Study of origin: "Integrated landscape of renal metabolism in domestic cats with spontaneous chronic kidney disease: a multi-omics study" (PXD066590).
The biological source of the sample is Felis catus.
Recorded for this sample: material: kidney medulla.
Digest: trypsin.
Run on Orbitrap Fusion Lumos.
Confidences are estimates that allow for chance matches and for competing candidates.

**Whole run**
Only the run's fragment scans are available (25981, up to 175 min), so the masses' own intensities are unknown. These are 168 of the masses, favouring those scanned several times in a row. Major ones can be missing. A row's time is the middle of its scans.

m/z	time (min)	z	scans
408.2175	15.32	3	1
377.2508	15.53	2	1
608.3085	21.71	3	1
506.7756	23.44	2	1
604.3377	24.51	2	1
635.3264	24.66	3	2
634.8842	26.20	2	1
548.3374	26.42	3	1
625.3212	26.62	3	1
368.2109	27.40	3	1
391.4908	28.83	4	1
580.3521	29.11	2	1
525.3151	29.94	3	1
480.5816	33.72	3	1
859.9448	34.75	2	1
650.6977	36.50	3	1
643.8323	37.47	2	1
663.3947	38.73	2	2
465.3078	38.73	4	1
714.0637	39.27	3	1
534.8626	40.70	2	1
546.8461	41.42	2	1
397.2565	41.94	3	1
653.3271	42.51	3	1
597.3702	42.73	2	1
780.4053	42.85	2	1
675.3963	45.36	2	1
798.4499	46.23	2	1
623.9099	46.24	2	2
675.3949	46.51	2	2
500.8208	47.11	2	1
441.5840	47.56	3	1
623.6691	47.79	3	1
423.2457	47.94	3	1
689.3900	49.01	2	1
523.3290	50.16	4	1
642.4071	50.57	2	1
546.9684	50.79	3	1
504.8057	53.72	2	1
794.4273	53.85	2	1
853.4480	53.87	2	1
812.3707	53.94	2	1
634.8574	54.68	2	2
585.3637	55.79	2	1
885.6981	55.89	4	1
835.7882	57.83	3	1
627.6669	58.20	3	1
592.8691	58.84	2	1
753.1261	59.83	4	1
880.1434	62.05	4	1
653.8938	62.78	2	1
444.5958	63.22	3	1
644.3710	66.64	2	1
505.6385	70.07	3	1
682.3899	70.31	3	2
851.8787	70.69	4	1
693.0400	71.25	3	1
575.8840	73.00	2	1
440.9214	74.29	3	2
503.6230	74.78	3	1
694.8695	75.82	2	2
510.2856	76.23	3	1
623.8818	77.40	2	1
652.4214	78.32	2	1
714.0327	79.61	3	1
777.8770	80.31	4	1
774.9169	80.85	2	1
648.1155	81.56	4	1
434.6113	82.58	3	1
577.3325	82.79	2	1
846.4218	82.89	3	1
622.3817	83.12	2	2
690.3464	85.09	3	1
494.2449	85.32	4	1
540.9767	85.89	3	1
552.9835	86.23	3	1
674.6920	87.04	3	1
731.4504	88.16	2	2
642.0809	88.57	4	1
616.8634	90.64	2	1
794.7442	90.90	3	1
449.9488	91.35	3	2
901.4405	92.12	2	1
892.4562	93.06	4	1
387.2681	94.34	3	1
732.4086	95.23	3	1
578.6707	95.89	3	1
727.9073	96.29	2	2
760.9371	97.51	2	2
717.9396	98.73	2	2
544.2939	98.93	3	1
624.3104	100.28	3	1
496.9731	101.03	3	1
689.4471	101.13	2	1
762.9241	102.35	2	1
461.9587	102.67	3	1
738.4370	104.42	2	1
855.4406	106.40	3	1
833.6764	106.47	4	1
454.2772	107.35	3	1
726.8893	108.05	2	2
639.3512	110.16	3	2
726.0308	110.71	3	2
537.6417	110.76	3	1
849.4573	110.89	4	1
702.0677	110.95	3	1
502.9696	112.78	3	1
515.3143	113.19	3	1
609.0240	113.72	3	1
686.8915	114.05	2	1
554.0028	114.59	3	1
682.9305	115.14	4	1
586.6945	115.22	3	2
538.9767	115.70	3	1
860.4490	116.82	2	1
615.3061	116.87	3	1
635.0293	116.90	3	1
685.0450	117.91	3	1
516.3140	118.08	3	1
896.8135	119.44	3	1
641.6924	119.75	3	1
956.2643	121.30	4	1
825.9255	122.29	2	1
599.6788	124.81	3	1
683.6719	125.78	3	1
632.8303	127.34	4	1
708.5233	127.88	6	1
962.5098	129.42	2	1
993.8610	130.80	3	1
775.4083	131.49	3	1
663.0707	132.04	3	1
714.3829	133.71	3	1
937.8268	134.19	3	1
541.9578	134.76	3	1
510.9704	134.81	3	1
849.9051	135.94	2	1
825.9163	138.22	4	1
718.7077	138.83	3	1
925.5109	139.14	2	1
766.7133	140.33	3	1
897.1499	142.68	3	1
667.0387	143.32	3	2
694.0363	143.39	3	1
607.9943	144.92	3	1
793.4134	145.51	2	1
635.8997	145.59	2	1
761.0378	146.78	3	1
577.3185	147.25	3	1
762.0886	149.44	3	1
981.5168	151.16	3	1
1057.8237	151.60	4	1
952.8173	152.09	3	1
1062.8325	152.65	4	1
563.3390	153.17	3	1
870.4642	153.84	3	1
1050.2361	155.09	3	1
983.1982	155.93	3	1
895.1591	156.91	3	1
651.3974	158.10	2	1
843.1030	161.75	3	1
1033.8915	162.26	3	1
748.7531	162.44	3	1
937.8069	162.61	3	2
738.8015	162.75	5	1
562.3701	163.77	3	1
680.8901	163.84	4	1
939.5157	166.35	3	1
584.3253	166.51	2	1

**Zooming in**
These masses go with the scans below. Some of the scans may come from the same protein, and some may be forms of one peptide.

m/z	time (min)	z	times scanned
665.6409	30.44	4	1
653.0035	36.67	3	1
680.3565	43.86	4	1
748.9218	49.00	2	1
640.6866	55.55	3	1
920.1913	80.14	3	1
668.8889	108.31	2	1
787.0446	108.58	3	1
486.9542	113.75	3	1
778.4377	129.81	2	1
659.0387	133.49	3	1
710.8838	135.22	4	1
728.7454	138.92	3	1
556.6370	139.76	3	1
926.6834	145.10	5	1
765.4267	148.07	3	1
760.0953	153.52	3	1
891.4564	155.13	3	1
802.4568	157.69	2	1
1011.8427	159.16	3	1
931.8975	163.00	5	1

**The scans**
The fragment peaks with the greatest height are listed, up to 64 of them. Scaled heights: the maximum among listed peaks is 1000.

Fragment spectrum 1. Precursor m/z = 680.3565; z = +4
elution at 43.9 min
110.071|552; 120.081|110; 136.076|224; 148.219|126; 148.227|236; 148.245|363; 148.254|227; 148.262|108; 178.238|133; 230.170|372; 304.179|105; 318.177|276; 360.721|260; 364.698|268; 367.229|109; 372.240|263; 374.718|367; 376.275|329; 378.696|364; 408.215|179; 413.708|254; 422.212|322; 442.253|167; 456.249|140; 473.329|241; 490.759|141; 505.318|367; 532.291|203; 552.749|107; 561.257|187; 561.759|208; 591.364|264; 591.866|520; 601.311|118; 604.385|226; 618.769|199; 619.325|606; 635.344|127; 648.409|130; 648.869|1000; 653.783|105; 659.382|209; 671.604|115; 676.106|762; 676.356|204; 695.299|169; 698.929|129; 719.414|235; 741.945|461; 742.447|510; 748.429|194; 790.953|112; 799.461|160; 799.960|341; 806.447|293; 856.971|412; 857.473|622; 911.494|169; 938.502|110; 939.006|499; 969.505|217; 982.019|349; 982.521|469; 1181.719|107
Peptide call: [TMT6plex]-SQSSHSYDDSTLPLIDRNPK[TMT6plex] - 0.99
Protein: Catenin delta 1 (CTNND1, A0ABI8A073)
Peak labels: 110.071 imm. H, 136.076 imm. Y, 230.170 whole tag, 372.240 y(4)^2+, 376.275 y(1), 378.696 b(5)^2+, 422.212 b(6)^2+, 473.329 y(2), 532.291 b(3), 561.257 b(8)^2+, 561.759 b(8)^2+ isotope, 591.364 y(8)^2+, 601.311 b(4)-H2O, 618.769 b(9)^2+, 619.325 b(4), 676.106 precursor-NH3^4+, 676.356 precursor-NH3^4+ isotope, 741.945 y(11)^2+, 742.447 y(11)^2+ isotope, 790.953 y(12)-NH3^2+, 799.461 y(12)^2+, 856.971 y(13)^2+, 857.473 y(13)^2+ isotope, 938.502 y(14)^2+, 982.019 y(15)^2+, 982.521 y(15)^2+ isotope, 1181.719 y(8)

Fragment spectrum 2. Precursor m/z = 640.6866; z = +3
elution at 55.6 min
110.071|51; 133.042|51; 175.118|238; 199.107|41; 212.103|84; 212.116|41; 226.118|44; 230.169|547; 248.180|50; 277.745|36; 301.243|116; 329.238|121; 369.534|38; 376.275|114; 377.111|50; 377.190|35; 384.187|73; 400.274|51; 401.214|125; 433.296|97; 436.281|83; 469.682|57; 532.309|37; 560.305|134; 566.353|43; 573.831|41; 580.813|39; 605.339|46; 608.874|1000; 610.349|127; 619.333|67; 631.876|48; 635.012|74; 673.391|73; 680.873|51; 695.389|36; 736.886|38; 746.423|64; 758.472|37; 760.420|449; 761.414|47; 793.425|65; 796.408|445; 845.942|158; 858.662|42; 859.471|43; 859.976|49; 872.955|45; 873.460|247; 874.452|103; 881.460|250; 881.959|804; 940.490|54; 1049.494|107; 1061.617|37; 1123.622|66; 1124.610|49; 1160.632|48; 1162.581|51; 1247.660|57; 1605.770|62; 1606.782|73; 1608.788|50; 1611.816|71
Peptide call: [TMT6plex]-VAC[Carbamidomethyl]LSC[Carbamidomethyl]ELK[TMT6plex]PER - 0.99
Protein: Dipeptidyl peptidase 4 (DPP4, Q9N2I7)
Peak labels: 133.042 imm. C(cam), 175.118 y(1), 230.169 whole tag, 301.243 a(1), 329.238 b(1), 377.111 int. SC[Carbamidomethyl]E, 384.187 y(3)-NH3, 400.274 b(2), 401.214 y(3), 436.281 y(5)^2+, 532.309 a(3), 560.305 b(3), 580.813 y(7)^2+, 635.012 precursor-NH3^3+, 673.391 b(4), 680.873 y(9)^2+, 758.472 y(4), 760.420 b(5), 796.408 y(11)^2+, 873.460 b(11)^2+, 1049.494 b(7), 1160.632 y(7), 1162.581 b(8), 1247.660 y(8)

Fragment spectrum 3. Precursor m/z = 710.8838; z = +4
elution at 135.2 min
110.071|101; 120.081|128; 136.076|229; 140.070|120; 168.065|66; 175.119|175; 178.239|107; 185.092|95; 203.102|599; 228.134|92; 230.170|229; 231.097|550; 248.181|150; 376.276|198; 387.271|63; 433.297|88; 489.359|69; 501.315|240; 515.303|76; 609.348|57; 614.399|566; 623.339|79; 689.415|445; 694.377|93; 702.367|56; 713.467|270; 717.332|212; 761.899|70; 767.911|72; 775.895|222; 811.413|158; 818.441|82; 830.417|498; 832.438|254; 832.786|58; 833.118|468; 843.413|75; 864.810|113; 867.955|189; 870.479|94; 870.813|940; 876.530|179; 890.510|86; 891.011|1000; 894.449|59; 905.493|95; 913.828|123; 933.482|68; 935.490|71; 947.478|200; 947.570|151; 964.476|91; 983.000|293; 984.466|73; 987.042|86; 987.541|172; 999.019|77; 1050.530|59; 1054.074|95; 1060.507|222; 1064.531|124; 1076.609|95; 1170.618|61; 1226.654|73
Peptide call: TEISFRPNDPK[TMT6plex]SYEAYVLNIVR - 0.99
Protein: Sodium/potassium-transporting ATPase subunit beta (ATP1B1, A0ABI7W9M3)
Peak labels: 120.081 imm. F, 136.076 imm. Y, 175.119 y(1), 203.102 a(2), 228.134 int. LN, 230.170 whole tag, 231.097 b(2), 387.271 y(3), 501.315 y(4), 614.399 y(5), 713.467 y(6), 833.118 y(19)^3+, 870.813 y(20)^3+, 876.530 y(7), 891.011 y(13)^2+, 905.493 int. PK[TMT6plex]SYEA, 913.828 y(21)^3+, 947.478 b(14)^2+, 947.570 y(8), 983.000 b(15)^2+, 1054.074 y(16)^2+, 1060.507 b(9), 1064.531 b(16)^2+, 1076.609 y(9)

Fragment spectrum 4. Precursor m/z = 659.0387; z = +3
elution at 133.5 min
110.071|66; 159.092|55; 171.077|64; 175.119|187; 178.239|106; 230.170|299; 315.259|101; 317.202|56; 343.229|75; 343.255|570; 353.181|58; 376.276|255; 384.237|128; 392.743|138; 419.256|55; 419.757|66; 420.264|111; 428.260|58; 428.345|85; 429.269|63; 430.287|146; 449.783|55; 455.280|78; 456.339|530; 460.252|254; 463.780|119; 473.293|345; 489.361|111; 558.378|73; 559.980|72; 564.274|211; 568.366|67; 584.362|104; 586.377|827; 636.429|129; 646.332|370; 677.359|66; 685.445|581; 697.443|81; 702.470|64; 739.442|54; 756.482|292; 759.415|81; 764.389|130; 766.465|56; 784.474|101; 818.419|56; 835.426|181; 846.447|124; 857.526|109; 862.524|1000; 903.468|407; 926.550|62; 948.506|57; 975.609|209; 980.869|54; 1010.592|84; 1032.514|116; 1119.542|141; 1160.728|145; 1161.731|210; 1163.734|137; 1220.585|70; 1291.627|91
Peptide call: [TMT6plex]-SLPGLSAATLASLGGTSSR - 0.90
Protein: LRR binding FLII interacting protein 1 (LRRFIP1, A0ABI7WZS2)
Peak labels: 175.119 y(1), 230.170 whole tag, 317.202 b(1), 430.287 b(2), 564.274 y(6), 584.362 b(4), 677.359 y(7), 697.443 b(5), 756.482 a(6), 764.389 y(8), 766.465 b(6)-H2O, 784.474 b(6), 835.426 y(9), 926.550 b(8), 948.506 y(10)

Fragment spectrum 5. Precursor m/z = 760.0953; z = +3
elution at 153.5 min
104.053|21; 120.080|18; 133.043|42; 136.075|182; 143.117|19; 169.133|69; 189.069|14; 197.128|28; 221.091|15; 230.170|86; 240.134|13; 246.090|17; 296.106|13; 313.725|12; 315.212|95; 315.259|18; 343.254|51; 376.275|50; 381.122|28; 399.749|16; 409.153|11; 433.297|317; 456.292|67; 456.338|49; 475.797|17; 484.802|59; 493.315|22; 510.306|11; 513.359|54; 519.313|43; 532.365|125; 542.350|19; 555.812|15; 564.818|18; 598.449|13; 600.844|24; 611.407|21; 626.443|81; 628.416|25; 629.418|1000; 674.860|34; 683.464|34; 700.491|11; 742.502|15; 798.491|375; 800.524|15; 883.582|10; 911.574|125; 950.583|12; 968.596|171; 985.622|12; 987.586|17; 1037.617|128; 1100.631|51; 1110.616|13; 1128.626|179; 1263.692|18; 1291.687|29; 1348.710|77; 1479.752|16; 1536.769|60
Peptide call: [TMT6plex]-ILGLGDLGC[Carbamidomethyl]YGMGIPVGK[TMT6plex] - 0.99
Protein: Malic enzyme (ME3, A0ABI7YKI8)
Peak labels: 104.053 imm. M, 133.043 imm. C(cam), 136.075 imm. Y, 169.133 int. PV-CO, 189.069 int. GM, 197.128 int. PV, 221.091 int. YG, 230.170 whole tag, 246.090 int. GMG, 315.212 y(4)^2+, 315.259 a(1), 343.254 b(1), 376.275 y(1), 381.122 int. GC[Carbamidomethyl]Y, 409.153 int. YGMG, 433.297 y(2), 456.338 b(2), 513.359 b(3), 532.365 y(3), 598.449 a(4), 611.407 y(4)-H2O, 626.443 b(4), 629.418 y(4), 683.464 b(5), 742.502 y(5), 798.491 b(6), 883.582 a(7), 911.574 b(7), 950.583 b(8)-H2O, 968.596 b(8), 987.586 y(8), 1100.631 a(9), 1110.616 b(9)-H2O, 1128.626 b(9), 1263.692 a(10), 1291.687 b(10), 1348.710 b(11), 1479.752 b(12), 1536.769 b(13)

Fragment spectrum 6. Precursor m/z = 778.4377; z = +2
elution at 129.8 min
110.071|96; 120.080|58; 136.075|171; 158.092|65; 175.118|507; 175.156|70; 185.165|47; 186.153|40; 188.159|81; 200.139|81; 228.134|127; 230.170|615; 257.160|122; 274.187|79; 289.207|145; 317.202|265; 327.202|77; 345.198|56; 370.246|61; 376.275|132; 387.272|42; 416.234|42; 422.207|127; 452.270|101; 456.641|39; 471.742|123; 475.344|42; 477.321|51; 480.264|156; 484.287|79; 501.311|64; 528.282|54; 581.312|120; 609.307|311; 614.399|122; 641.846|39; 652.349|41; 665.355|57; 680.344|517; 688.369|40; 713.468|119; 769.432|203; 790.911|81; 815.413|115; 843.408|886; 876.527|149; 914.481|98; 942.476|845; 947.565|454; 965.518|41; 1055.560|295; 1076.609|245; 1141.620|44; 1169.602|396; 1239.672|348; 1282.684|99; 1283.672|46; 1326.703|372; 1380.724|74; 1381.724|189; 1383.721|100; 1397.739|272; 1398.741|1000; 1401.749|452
Against scan 3, the neutral mass is about 1284.65 Da lighter. Recurring here: that scan's y(1), y(3), y(4), y(5), y(6), y(7), y(8) and y(9).
Peptide call: [TMT6plex]-SYEAYVLNIVR - 0.99
Protein: Sodium/potassium-transporting ATPase subunit beta (ATP1B1, A0ABI7W9M3)
Peak labels: 136.075 imm. Y, 158.092 y(1)-NH3, 175.118 y(1), 200.139 int. LN-CO, 228.134 int. LN, 230.170 whole tag, 257.160 y(2)-NH3, 274.187 y(2), 289.207 a(1), 317.202 b(1), 327.202 int. VLN, 370.246 y(3)-NH3, 387.272 y(3), 452.270 a(2), 480.264 b(2), 484.287 y(4)-NH3, 501.311 y(4), 581.312 a(3), 609.307 b(3), 614.399 y(5), 652.349 a(4), 680.344 b(4), 713.468 y(6), 769.432 precursor-H2O^2+, 815.413 a(5), 843.408 b(5), 876.527 y(7), 914.481 a(6), 942.476 b(6), 947.565 y(8), 1055.560 b(7), 1076.609 y(9), 1169.602 b(8), 1239.672 y(10), 1282.684 b(9)

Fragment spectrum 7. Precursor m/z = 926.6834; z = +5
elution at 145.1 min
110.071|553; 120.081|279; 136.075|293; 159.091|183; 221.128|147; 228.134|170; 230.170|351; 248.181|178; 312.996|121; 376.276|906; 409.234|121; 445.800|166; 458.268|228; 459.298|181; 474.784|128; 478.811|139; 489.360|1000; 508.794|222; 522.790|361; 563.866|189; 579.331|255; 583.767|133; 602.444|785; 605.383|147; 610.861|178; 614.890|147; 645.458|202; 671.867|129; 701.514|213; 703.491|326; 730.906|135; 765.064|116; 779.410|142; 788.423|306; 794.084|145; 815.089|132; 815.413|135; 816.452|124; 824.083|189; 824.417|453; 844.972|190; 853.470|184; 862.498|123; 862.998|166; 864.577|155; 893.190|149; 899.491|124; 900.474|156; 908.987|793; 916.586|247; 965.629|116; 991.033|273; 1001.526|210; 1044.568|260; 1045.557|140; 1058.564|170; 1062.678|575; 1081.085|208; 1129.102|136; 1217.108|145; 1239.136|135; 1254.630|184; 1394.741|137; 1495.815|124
Peptide call: [TMT6plex]-REVAMVELTTTNLEWLHGC[Carbamidomethyl]PPPYHTFEEPTYVLLK[TMT6plex] - 0.90
Protein: Cytochrome c oxidase subunit 1 (MT-CO1, P48888)
Peak labels: 110.071 imm. H, 120.081 imm. F, 136.075 imm. Y, 159.091 imm. W, 228.134 int. NL, 230.170 whole tag, 376.276 y(1), 458.268 b(6)^2+, 489.360 y(2), 522.790 b(7)^2+, 579.331 b(8)^2+, 602.444 y(3), 671.867 b(10)-NH3^2+, 701.514 y(4), 730.906 b(11)^2+, 779.410 b(12)-NH3^2+, 816.452 b(5), 824.083 b(19)^3+, 824.417 b(19)^3+ isotope, 853.470 y(12)^2+, 864.577 y(5), 900.474 b(14)-NH3^2+, 908.987 b(14)^2+, 965.629 y(6), 1044.568 b(7), 1058.564 b(16)^2+, 1062.678 y(7)

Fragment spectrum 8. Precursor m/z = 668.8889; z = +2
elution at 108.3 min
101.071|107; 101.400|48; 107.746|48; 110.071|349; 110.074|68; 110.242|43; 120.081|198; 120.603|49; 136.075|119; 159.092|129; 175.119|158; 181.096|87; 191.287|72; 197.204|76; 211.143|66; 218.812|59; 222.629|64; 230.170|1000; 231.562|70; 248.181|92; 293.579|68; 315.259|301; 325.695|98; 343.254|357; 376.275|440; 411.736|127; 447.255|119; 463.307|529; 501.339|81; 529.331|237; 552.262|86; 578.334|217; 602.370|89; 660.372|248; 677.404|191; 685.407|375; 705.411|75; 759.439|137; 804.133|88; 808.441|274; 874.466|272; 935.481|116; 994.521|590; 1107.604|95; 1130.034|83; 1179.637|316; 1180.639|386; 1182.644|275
Peptide call: [TMT6plex]-IWMVDSK[TMT6plex] - 0.99
Protein: Malic enzyme (ME3, A0ABI7YKI8)
Peak labels: 159.092 imm. W, 230.170 whole tag, 315.259 a(1), 343.254 b(1), 376.275 y(1), 463.307 y(2), 501.339 a(2), 529.331 b(2), 578.334 y(3), 660.372 b(3), 677.404 y(4), 759.439 b(4), 808.441 y(5), 874.466 b(5), 994.521 y(6)

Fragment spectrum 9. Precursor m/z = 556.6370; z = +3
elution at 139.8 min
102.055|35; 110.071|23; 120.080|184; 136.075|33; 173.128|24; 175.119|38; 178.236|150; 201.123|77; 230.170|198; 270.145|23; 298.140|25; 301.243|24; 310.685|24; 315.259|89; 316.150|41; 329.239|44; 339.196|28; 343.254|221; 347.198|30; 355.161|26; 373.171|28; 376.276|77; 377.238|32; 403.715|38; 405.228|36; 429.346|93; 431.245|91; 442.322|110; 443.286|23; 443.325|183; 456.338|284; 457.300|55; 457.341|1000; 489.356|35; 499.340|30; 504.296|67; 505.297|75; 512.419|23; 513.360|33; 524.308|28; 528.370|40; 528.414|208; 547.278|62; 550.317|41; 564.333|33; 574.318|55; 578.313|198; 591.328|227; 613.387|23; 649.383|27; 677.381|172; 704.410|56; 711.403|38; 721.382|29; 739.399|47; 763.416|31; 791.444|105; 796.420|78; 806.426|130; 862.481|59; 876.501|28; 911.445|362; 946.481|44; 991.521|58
Peptide call: [TMT6plex]-NSFVEASLSVVMR - 0.99
Protein: All-trans-retinol 13,14-reductase (RETSAT, A0ABI7W0M5)
Peak labels: 102.055 imm. E, 120.080 imm. F, 175.119 y(1), 230.170 whole tag, 405.228 y(3), 431.245 b(2), 504.296 y(4), 550.317 a(3), 578.313 b(3), 591.328 y(5), 649.383 a(4), 677.381 b(4), 704.410 y(6), 791.444 y(7), 806.426 b(5), 862.481 y(8), 946.481 b(7)-H2O, 991.521 y(9)

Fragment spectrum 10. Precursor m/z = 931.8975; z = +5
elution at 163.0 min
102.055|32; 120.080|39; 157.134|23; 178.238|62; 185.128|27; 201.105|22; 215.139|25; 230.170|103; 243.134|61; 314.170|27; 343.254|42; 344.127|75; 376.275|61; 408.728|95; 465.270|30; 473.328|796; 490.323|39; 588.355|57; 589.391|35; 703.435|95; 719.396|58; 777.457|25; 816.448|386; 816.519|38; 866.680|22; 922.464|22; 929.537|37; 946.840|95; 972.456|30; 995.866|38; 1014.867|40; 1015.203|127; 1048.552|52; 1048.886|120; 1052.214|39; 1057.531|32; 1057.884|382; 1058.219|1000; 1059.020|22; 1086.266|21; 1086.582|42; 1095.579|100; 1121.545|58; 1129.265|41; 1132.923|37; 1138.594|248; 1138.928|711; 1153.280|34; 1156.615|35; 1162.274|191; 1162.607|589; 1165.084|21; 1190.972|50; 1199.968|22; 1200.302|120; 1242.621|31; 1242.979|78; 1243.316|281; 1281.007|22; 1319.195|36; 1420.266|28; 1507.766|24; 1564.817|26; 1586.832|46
Peptide call: [TMT6plex]-IFVGGLNPEATEEK[TMT6plex]IREYFGEFGEIEAIELPMDPK[TMT6plex] - 0.99
Protein: Heterogeneous nuclear ribonucleoprotein A/B (Q9XSY6)
Peak labels: 102.055 imm. E, 120.080 imm. F, 157.134 int. AI-CO, 185.128 int. AI, 215.139 int. EI-CO, 230.170 whole tag, 243.134 int. EI, 314.170 int. IEA, 343.254 b(1), 344.127 int. PMD, 376.275 y(1), 408.728 y(5)^2+, 465.270 y(6)^2+, 473.328 y(2), 490.323 b(2), 588.355 y(3), 589.391 b(3), 703.435 b(5), 719.396 y(4), 816.448 y(5), 816.519 b(6), 929.537 y(6), 946.840 b(21)^3+, 995.866 b(22)^3+, 1014.867 b(23)^3+, 1015.203 b(23)^3+ isotope, 1057.884 b(24)^3+, 1058.219 b(24)^3+ isotope, 1095.579 b(25)^3+, 1138.594 b(26)^3+, 1138.928 b(26)^3+ isotope, 1162.274 b(27)^3+, 1162.607 b(27)^3+ isotope, 1199.968 b(28)^3+, 1242.979 b(29)^3+, 1243.316 b(29)^3+ isotope, 1586.832 b(13)

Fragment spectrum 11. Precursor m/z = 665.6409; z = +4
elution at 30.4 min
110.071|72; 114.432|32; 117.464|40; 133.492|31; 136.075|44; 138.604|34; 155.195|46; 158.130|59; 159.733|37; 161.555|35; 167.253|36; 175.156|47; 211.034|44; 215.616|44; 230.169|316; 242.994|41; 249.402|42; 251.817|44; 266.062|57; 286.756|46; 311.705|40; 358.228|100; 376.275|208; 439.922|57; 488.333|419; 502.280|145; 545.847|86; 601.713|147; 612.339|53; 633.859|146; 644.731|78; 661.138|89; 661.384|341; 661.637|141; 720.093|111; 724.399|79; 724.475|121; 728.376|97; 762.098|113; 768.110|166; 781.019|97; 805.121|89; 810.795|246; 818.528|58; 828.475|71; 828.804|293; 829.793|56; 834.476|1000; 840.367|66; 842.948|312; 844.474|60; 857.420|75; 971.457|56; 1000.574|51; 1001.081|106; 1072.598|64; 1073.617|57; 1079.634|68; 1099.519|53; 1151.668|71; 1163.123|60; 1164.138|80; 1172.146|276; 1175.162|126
Peptide call: [TMT6plex]-QGSPEENQIK[TMT6plex]DEK[TMT6plex]IK[TMT6plex] - 0.99
Protein: Caldesmon 1 (CALD1, A0ABI7WWD2)
Peak labels: 230.169 whole tag, 358.228 b(1), 376.275 y(1), 488.333 y(4)^2+, 502.280 b(3), 545.847 y(5)^2+, 601.713 y(9)^3+, 644.731 y(10)^3+, 661.138 precursor-H2O^4+, 661.384 precursor-NH3^4+, 661.637 precursor-NH3^4+ isotope, 720.093 y(12)^3+, 724.399 b(13)^3+, 724.475 y(6)^2+, 728.376 b(5), 762.098 b(14)^3+, 768.110 y(14)^3+, 781.019 y(7)^2+, 842.948 b(11)^2+, 857.420 b(6), 971.457 b(7), 1079.634 y(12)^2+, 1099.519 b(8), 1151.668 y(14)^2+

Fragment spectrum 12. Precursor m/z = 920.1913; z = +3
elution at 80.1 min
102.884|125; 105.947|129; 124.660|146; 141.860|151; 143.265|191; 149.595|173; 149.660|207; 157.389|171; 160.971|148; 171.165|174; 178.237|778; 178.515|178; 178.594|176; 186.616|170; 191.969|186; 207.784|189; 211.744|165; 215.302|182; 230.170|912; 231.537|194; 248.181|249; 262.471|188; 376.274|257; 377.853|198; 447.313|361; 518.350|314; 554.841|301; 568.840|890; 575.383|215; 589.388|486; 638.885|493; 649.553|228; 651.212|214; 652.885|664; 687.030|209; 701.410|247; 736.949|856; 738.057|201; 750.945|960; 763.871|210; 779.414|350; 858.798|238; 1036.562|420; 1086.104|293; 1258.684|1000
Peptide call: [TMT6plex]-TETFAK[TMT6plex]PAPVPGESEAVAAAK[TMT6plex] - 0.90
Protein: General vesicular transport factor p115 (USO1, A0ABI7X9N0)
Peak labels: 230.170 whole tag, 376.274 y(1), 447.313 y(2), 518.350 y(3), 568.840 b(6)^2+, 589.388 y(4), 652.885 b(8)^2+, 701.410 b(9)^2+, 750.945 b(10)^2+, 779.414 b(5), 1258.684 y(11)

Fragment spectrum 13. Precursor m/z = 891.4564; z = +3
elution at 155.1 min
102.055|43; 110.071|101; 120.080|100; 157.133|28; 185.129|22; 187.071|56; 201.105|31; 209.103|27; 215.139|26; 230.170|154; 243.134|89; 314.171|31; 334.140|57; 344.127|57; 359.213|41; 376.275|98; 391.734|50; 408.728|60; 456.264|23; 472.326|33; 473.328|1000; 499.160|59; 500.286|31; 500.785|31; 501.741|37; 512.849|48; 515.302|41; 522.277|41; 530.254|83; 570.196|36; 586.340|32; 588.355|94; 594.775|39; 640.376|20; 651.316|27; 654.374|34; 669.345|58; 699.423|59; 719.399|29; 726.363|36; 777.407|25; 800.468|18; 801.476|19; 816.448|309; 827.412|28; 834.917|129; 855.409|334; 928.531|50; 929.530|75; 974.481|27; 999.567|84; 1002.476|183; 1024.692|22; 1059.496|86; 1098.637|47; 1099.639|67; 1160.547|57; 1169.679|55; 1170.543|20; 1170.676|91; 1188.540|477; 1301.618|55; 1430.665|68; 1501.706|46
Against scan 10, the neutral mass is about 1983.10 Da lighter. The peaks in common include scan 10's y(1), y(2), y(3), y(4), y(5), y(5)^2+ and y(6).
Peptide call: [TMT6plex]-EYFGEFGEIEAIELPMDPK[TMT6plex] - 0.99
Protein: Heterogeneous nuclear ribonucleoprotein A/B (Q9XSY6)
Peak labels: 102.055 imm. E, 120.080 imm. F, 157.133 int. AI-CO, 185.129 int. AI, 187.071 int. GE, 215.139 int. EI-CO, 230.170 whole tag, 243.134 int. EI, 314.171 int. IEA, 334.140 int. FGE, 344.127 int. PMD, 359.213 b(1), 376.275 y(1), 408.728 y(5)^2+, 456.264 y(6)-H2O^2+, 473.328 y(2), 522.277 b(2), 588.355 y(3), 669.345 b(3), 719.399 y(4), 726.363 b(4), 816.448 y(5), 827.412 a(5), 855.409 b(5), 929.530 y(6), 974.481 a(6), 1002.476 b(6), 1059.496 b(7), 1160.547 a(8), 1188.540 b(8), 1301.618 b(9), 1430.665 b(10), 1501.706 b(11)

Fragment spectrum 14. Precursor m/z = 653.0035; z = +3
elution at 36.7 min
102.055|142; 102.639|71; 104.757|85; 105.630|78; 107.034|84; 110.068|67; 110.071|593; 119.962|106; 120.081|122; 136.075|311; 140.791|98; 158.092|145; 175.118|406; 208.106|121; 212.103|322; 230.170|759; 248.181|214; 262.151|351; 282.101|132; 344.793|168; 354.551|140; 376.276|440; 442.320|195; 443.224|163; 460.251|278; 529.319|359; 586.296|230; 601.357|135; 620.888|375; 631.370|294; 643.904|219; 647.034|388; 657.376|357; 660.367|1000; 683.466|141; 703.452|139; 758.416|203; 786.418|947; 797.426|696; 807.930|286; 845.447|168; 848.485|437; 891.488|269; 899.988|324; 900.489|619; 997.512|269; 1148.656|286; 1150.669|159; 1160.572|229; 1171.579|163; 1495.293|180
Peptide call: [TMT6plex]-ALN[Deamidated]GAEPNYHSLPSTR - 0.98
Protein: Ragulator complex protein LAMTOR1 (LAMTOR1, A0ABI8A7S9)
Peak labels: 102.055 imm. E, 110.071 imm. H, 136.075 imm. Y, 158.092 y(1)-NH3, 175.118 y(1), 212.103 int. PN, 230.170 whole tag, 443.224 y(4)-NH3, 460.251 y(4), 529.319 b(3), 586.296 y(10)^2+, 657.376 b(5), 660.367 y(6), 786.418 b(6), 797.426 y(7), 997.512 b(8), 1160.572 b(9), 1171.579 y(10)

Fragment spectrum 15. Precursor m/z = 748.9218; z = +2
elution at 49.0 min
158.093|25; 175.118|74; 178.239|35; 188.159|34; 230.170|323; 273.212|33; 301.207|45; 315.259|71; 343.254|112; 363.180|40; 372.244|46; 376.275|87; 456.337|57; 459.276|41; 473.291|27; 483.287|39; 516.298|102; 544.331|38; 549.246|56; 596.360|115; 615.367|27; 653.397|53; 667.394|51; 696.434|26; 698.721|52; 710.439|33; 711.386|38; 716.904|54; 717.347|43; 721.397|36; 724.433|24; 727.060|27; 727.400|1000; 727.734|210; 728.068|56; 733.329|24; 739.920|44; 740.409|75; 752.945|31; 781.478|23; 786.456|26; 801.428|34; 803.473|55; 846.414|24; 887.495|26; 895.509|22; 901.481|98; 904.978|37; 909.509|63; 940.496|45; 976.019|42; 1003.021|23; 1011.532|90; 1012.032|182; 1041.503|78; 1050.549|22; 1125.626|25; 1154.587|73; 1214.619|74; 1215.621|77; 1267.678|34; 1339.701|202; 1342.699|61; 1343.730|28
Peptide call: [TMT6plex]-IISNEDGYK[TMT6plex] - 0.99
Protein: Dipeptidyl peptidase 4 (DPP4, Q9N2I7)
Peak labels: 230.170 whole tag, 315.259 a(1), 343.254 b(1), 376.275 y(1), 456.337 b(2), 596.360 y(3), 711.386 y(4), 739.920 precursor-H2O^2+, 740.409 precursor-NH3^2+, 786.456 b(5), 901.481 b(6), 940.496 b(7)-H2O, 1041.503 y(7), 1154.587 y(8)

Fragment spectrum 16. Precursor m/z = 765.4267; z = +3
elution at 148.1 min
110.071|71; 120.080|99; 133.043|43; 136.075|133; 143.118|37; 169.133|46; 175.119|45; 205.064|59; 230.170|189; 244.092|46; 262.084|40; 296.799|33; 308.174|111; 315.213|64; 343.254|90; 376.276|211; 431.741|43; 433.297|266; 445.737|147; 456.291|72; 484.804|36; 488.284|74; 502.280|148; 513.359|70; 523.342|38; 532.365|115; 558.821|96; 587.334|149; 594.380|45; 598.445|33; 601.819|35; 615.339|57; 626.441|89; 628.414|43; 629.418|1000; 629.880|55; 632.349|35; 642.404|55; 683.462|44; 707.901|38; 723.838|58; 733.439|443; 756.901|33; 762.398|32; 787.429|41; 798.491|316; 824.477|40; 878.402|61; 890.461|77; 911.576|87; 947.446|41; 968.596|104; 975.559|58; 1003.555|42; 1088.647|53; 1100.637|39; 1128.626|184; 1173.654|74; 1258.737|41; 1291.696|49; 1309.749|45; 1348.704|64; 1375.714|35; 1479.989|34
Against scan 5, the neutral mass is about 15.99 Da heavier. Shared peaks include scan 5's b(9), b(10), b(11), y(1), y(2), y(3), y(4) and y(4)^2+.
Peptide call: [TMT6plex]-ILGLGDLGC[Carbamidomethyl]YGM[Oxidation]GIPVGK[TMT6plex] - 0.99
Protein: Malic enzyme (ME3, A0ABI7YKI8)
Peak labels: 133.043 imm. C(cam), 136.075 imm. Y, 205.064 int. GM[Oxidation], 230.170 whole tag, 262.084 int. GM[Oxidation]G, 315.213 y(4)^2+, 343.254 b(1), 376.276 y(1), 433.297 y(2), 513.359 b(3), 532.365 y(3), 598.445 a(4), 626.441 b(4), 629.418 y(4), 683.462 b(5), 798.491 b(6), 911.576 b(7), 968.596 b(8), 1100.637 a(9), 1128.626 b(9), 1291.696 b(10), 1348.704 b(11)

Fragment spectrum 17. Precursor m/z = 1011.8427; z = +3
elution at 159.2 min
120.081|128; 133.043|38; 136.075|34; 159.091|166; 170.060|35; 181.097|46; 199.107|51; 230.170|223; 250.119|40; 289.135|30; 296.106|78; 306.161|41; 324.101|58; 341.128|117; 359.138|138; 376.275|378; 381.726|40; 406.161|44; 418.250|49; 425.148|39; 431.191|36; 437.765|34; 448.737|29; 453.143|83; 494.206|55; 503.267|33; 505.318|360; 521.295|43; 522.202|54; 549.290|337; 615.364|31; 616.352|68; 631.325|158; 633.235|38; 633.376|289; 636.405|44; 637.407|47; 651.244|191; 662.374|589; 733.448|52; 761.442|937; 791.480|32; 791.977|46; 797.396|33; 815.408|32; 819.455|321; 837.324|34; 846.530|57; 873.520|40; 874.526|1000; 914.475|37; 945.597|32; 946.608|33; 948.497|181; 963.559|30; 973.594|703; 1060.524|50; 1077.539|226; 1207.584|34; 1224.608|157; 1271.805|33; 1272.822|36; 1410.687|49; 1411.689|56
Peptide call: [TMT6plex]-STMIVLVPTC[Carbamidomethyl]YEWFEEWQEK[TMT6plex] - 0.99
Protein: All-trans-retinol 13,14-reductase (RETSAT, A0ABI7W0M5)
Peak labels: 120.081 imm. F, 133.043 imm. C(cam), 136.075 imm. Y, 159.091 imm. W, 181.097 int. PT-H2O, 199.107 int. PT, 230.170 whole tag, 296.106 int. C[Carbamidomethyl]Y-CO, 324.101 int. C[Carbamidomethyl]Y, 341.128 int. PTC[Carbamidomethyl]-H2O, 359.138 int. PTC[Carbamidomethyl], 376.275 y(1), 406.161 int. FEE, 418.250 b(2), 425.148 int. TC[Carbamidomethyl]Y, 453.143 int. C[Carbamidomethyl]YE, 505.318 y(2), 521.295 a(3), 522.202 int. PTC[Carbamidomethyl]Y, 549.290 b(3), 615.364 y(3)-H2O, 616.352 y(3)-NH3, 633.376 y(3), 651.244 int. PTC[Carbamidomethyl]YE, 662.374 b(4), 733.448 a(5), 761.442 b(5), 819.455 y(4), 837.324 int. PTC[Carbamidomethyl]YEW, 846.530 a(6), 874.526 b(6), 945.597 a(7), 946.608 a(7) isotope, 948.497 y(5), 973.594 b(7), 1077.539 y(6), 1207.584 y(7)-NH3, 1224.608 y(7), 1410.687 y(8), 1411.689 y(8) isotope

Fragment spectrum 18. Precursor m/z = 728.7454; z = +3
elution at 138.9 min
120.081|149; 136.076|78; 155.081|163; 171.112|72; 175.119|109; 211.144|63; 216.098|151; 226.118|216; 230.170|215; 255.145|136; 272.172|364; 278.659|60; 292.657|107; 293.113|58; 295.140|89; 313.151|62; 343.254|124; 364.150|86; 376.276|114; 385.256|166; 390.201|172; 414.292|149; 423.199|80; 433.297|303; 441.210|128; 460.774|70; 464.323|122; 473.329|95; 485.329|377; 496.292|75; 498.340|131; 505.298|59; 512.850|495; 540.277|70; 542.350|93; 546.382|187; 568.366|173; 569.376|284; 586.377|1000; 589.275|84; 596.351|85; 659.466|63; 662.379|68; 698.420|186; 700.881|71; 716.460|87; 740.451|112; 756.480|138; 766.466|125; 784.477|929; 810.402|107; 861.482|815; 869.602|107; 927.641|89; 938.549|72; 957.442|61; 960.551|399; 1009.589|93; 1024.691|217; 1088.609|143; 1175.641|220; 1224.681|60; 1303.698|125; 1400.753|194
Peptide call: [TMT6plex]-LAATPTPGASQVYEALLPR - 0.99
Protein: Xylulose kinase (XYLB, A0ABI7WP69)
Peak labels: 136.076 imm. Y, 155.081 int. PG, 175.119 y(1), 211.144 int. LP, 216.098 int. SQ, 226.118 int. PGA, 230.170 whole tag, 255.145 y(2)-NH3, 272.172 y(2), 293.113 int. YE, 313.151 int. PGAS, 343.254 b(1), 364.150 int. YEA, 385.256 y(3), 414.292 b(2), 441.210 int. PGASQ, 485.329 b(3), 498.340 y(4), 540.277 int. PGASQV, 568.366 b(4)-H2O, 569.376 y(5), 586.377 b(4), 698.420 y(6), 700.881 y(13)^2+, 756.480 a(6), 766.466 b(6)-H2O, 784.477 b(6), 861.482 y(7), 938.549 b(8), 960.551 y(8), 1009.589 b(9), 1088.609 y(9), 1175.641 y(10), 1224.681 b(11), 1303.698 y(12), 1400.753 y(13)

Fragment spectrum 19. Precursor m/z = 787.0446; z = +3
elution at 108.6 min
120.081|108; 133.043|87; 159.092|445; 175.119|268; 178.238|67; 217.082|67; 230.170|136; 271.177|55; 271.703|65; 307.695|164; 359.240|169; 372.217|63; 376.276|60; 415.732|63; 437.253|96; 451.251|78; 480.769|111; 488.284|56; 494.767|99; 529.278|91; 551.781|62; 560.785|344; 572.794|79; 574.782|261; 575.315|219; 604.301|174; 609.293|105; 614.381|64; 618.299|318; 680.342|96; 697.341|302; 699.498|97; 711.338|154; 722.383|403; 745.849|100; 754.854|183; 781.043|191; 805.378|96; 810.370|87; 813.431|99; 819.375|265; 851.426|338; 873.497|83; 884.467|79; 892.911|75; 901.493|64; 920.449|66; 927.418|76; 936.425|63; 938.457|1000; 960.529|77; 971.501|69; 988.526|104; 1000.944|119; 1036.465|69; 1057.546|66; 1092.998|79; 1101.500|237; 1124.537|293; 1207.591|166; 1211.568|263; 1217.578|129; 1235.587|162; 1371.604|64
Peptide call: [TMT6plex]-IRDESASC[Carbamidomethyl]SWSEFSEALR - 0.99
Protein: Xylulose kinase (XYLB, A0ABI7WP69)
Peak labels: 120.081 imm. F, 133.043 imm. C(cam), 159.092 imm. W, 175.119 y(1), 217.082 int. ES, 230.170 whole tag, 271.177 y(2)-NH3, 307.695 b(3)^2+, 359.240 y(3), 372.217 b(4)^2+, 415.732 b(5)^2+, 451.251 b(6)^2+, 488.284 y(4), 494.767 b(7)^2+, 574.782 b(8)^2+, 575.315 y(5), 609.293 b(9)-H2O^2+, 614.381 b(3), 618.299 b(9)^2+, 711.338 b(10)^2+, 722.383 y(6), 745.849 b(11)-H2O^2+, 754.854 b(11)^2+, 781.043 precursor-H2O^3+, 810.370 b(12)-H2O^2+, 813.431 b(5)-NH3, 819.375 b(12)^2+, 851.426 y(7), 873.497 a(6), 884.467 b(6)-NH3, 892.911 b(13)^2+, 901.493 b(6), 920.449 y(8)-H2O, 927.418 b(14)-H2O^2+, 936.425 b(14)^2+, 938.457 y(8), 960.529 a(7), 971.501 b(7)-NH3, 988.526 b(7), 1000.944 b(15)^2+, 1036.465 b(16)^2+, 1092.998 b(17)^2+, 1124.537 y(9), 1207.591 a(9), 1211.568 y(10), 1217.578 b(9)-H2O, 1235.587 b(9), 1371.604 y(11)

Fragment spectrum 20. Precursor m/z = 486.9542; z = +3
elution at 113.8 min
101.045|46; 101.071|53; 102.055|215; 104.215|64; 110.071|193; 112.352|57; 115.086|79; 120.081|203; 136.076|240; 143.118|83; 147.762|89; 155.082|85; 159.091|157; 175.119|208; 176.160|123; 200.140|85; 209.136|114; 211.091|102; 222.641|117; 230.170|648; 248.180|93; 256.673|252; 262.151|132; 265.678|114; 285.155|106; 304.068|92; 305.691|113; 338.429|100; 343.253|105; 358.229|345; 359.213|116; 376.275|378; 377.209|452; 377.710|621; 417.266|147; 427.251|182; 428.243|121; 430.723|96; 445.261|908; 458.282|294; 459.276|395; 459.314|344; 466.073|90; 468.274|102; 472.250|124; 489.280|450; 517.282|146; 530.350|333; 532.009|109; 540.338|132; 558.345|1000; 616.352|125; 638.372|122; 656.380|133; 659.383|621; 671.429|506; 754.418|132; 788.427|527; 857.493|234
Peptide call: [TMT6plex]-QSILEGLNLSR - 0.99
Protein: Family with sequence similarity 120A (FAM120A, A0ABI7WZ86)
Peak labels: 101.071 imm. Q, 102.055 imm. E, 175.119 y(1), 230.170 whole tag, 262.151 y(2), 285.155 int. GLN, 358.229 b(1), 417.266 a(2), 427.251 b(2)-H2O, 445.261 b(2), 472.250 y(4)-NH3, 489.280 y(4), 530.350 a(3), 540.338 b(3)-H2O, 558.345 b(3), 659.383 y(6), 671.429 b(4), 788.427 y(7), 857.493 b(6)

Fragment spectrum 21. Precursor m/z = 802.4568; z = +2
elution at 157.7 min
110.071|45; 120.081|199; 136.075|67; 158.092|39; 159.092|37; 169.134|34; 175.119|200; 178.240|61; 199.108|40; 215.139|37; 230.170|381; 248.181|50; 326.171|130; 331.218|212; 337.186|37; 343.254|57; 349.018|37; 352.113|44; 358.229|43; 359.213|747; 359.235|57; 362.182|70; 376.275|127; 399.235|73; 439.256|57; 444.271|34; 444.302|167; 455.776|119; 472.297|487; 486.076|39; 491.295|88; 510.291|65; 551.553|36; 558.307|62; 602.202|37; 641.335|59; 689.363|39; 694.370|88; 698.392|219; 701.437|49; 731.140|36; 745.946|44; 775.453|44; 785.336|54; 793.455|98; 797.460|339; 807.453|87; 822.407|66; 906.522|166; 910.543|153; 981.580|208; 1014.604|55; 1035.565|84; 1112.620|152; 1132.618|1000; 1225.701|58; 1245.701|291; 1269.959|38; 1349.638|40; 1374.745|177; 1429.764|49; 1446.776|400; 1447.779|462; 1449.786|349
Peptide call: [TMT6plex]-ELPEVIAMLGFR - 0.99
Protein: Catenin delta 1 (CTNND1, A0ABI8A073)
Peak labels: 120.081 imm. F, 158.092 y(1)-NH3, 175.119 y(1), 230.170 whole tag, 326.171 int. PEV, 331.218 a(1), 359.213 b(1), 362.182 y(3)-NH3, 439.256 int. LPEV, 444.302 a(2), 472.297 b(2), 510.291 int. PEVIA, 641.335 int. PEVIAM, 694.370 y(6), 698.392 b(4), 793.455 precursor-H2O^2+, 797.460 b(5), 807.453 y(7), 906.522 y(8), 910.543 b(6), 981.580 b(7), 1035.565 y(9), 1112.620 b(8), 1132.618 y(10), 1225.701 b(9), 1245.701 y(11)

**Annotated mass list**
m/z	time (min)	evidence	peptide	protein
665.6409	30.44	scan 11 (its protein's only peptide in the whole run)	[TMT6plex]-QGSPEENQIK[TMT6plex]DEK[TMT6plex]IK[TMT6plex]	CALD1 (rests on one peptide)
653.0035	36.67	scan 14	[TMT6plex]-ALN[Deamidated]GAEPNYHSLPSTR	LAMTOR1
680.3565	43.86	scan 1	[TMT6plex]-SQSSHSYDDSTLPLIDRNPK[TMT6plex]	CTNND1
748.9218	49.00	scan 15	[TMT6plex]-IISNEDGYK[TMT6plex]	DPP4
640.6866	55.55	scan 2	[TMT6plex]-VAC[Carbamidomethyl]LSC[Carbamidomethyl]ELK[TMT6plex]PER	DPP4
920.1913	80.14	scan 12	[TMT6plex]-TETFAK[TMT6plex]PAPVPGESEAVAAAK[TMT6plex]	USO1
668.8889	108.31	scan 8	[TMT6plex]-IWMVDSK[TMT6plex]	ME3
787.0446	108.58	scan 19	[TMT6plex]-IRDESASC[Carbamidomethyl]SWSEFSEALR	XYLB
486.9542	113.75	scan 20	[TMT6plex]-QSILEGLNLSR	FAM120A
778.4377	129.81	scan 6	[TMT6plex]-SYEAYVLNIVR	ATP1B1
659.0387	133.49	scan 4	[TMT6plex]-SLPGLSAATLASLGGTSSR	LRRFIP1
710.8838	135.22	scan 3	TEISFRPNDPK[TMT6plex]SYEAYVLNIVR	ATP1B1
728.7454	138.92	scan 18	[TMT6plex]-LAATPTPGASQVYEALLPR	XYLB
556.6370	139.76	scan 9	[TMT6plex]-NSFVEASLSVVMR	RETSAT
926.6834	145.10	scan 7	[TMT6plex]-REVAMVELTTTNLEWLHGC[Carbamidomethyl]PPPYHTFEEPTYVLLK[TMT6plex]	MT-CO1
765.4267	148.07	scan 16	[TMT6plex]-ILGLGDLGC[Carbamidomethyl]YGM[Oxidation]GIPVGK[TMT6plex]	ME3
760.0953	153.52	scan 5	[TMT6plex]-ILGLGDLGC[Carbamidomethyl]YGMGIPVGK[TMT6plex]	ME3
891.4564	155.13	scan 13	[TMT6plex]-EYFGEFGEIEAIELPMDPK[TMT6plex]	Heterogeneous nuclear ribonucleoprotein A/B (Q9XSY6)
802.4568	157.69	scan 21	[TMT6plex]-ELPEVIAMLGFR	CTNND1
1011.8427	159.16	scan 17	[TMT6plex]-STMIVLVPTC[Carbamidomethyl]YEWFEEWQEK[TMT6plex]	RETSAT
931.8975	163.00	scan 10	[TMT6plex]-IFVGGLNPEATEEK[TMT6plex]IREYFGEFGEIEAIELPMDPK[TMT6plex]	Heterogeneous nuclear ribonucleoprotein A/B (Q9XSY6)

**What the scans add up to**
- Scans 1 and 21: 2 peptides of Catenin delta 1 (CTNND1, A0ABI8A073). These scans cover residues 343-354 and 835-854 of its 914 residues.
- Scans 2 and 15: 2 peptides of Dipeptidyl peptidase 4 (DPP4, Q9N2I7). These scans cover residues 373-381 and 441-452 of its 765 residues.
- Scans 3 and 6: 2 peptides of Sodium/potassium-transporting ATPase subunit beta (ATP1B1, A0ABI7W9M3). These scans cover residues 86-107 of its 303 residues.
- Scans 5, 8 and 16: 2 peptides of Malic enzyme (ME3, A0ABI7YKI8). These scans cover residues 289-306 and 464-470 of its 702 residues.
- Scans 9 and 17: 2 peptides of All-trans-retinol 13,14-reductase (RETSAT, A0ABI7W0M5). These scans cover residues 461-480 and 494-506 of its 611 residues.
- Scans 10 and 13: 2 peptides of Heterogeneous nuclear ribonucleoprotein A/B (Q9XSY6). These scans cover residues 150-184 of its 279 residues.
- Scans 18 and 19: 2 peptides of Xylulose kinase (XYLB, A0ABI7WP69). These scans cover residues 346-363 and 501-519 of its 553 residues.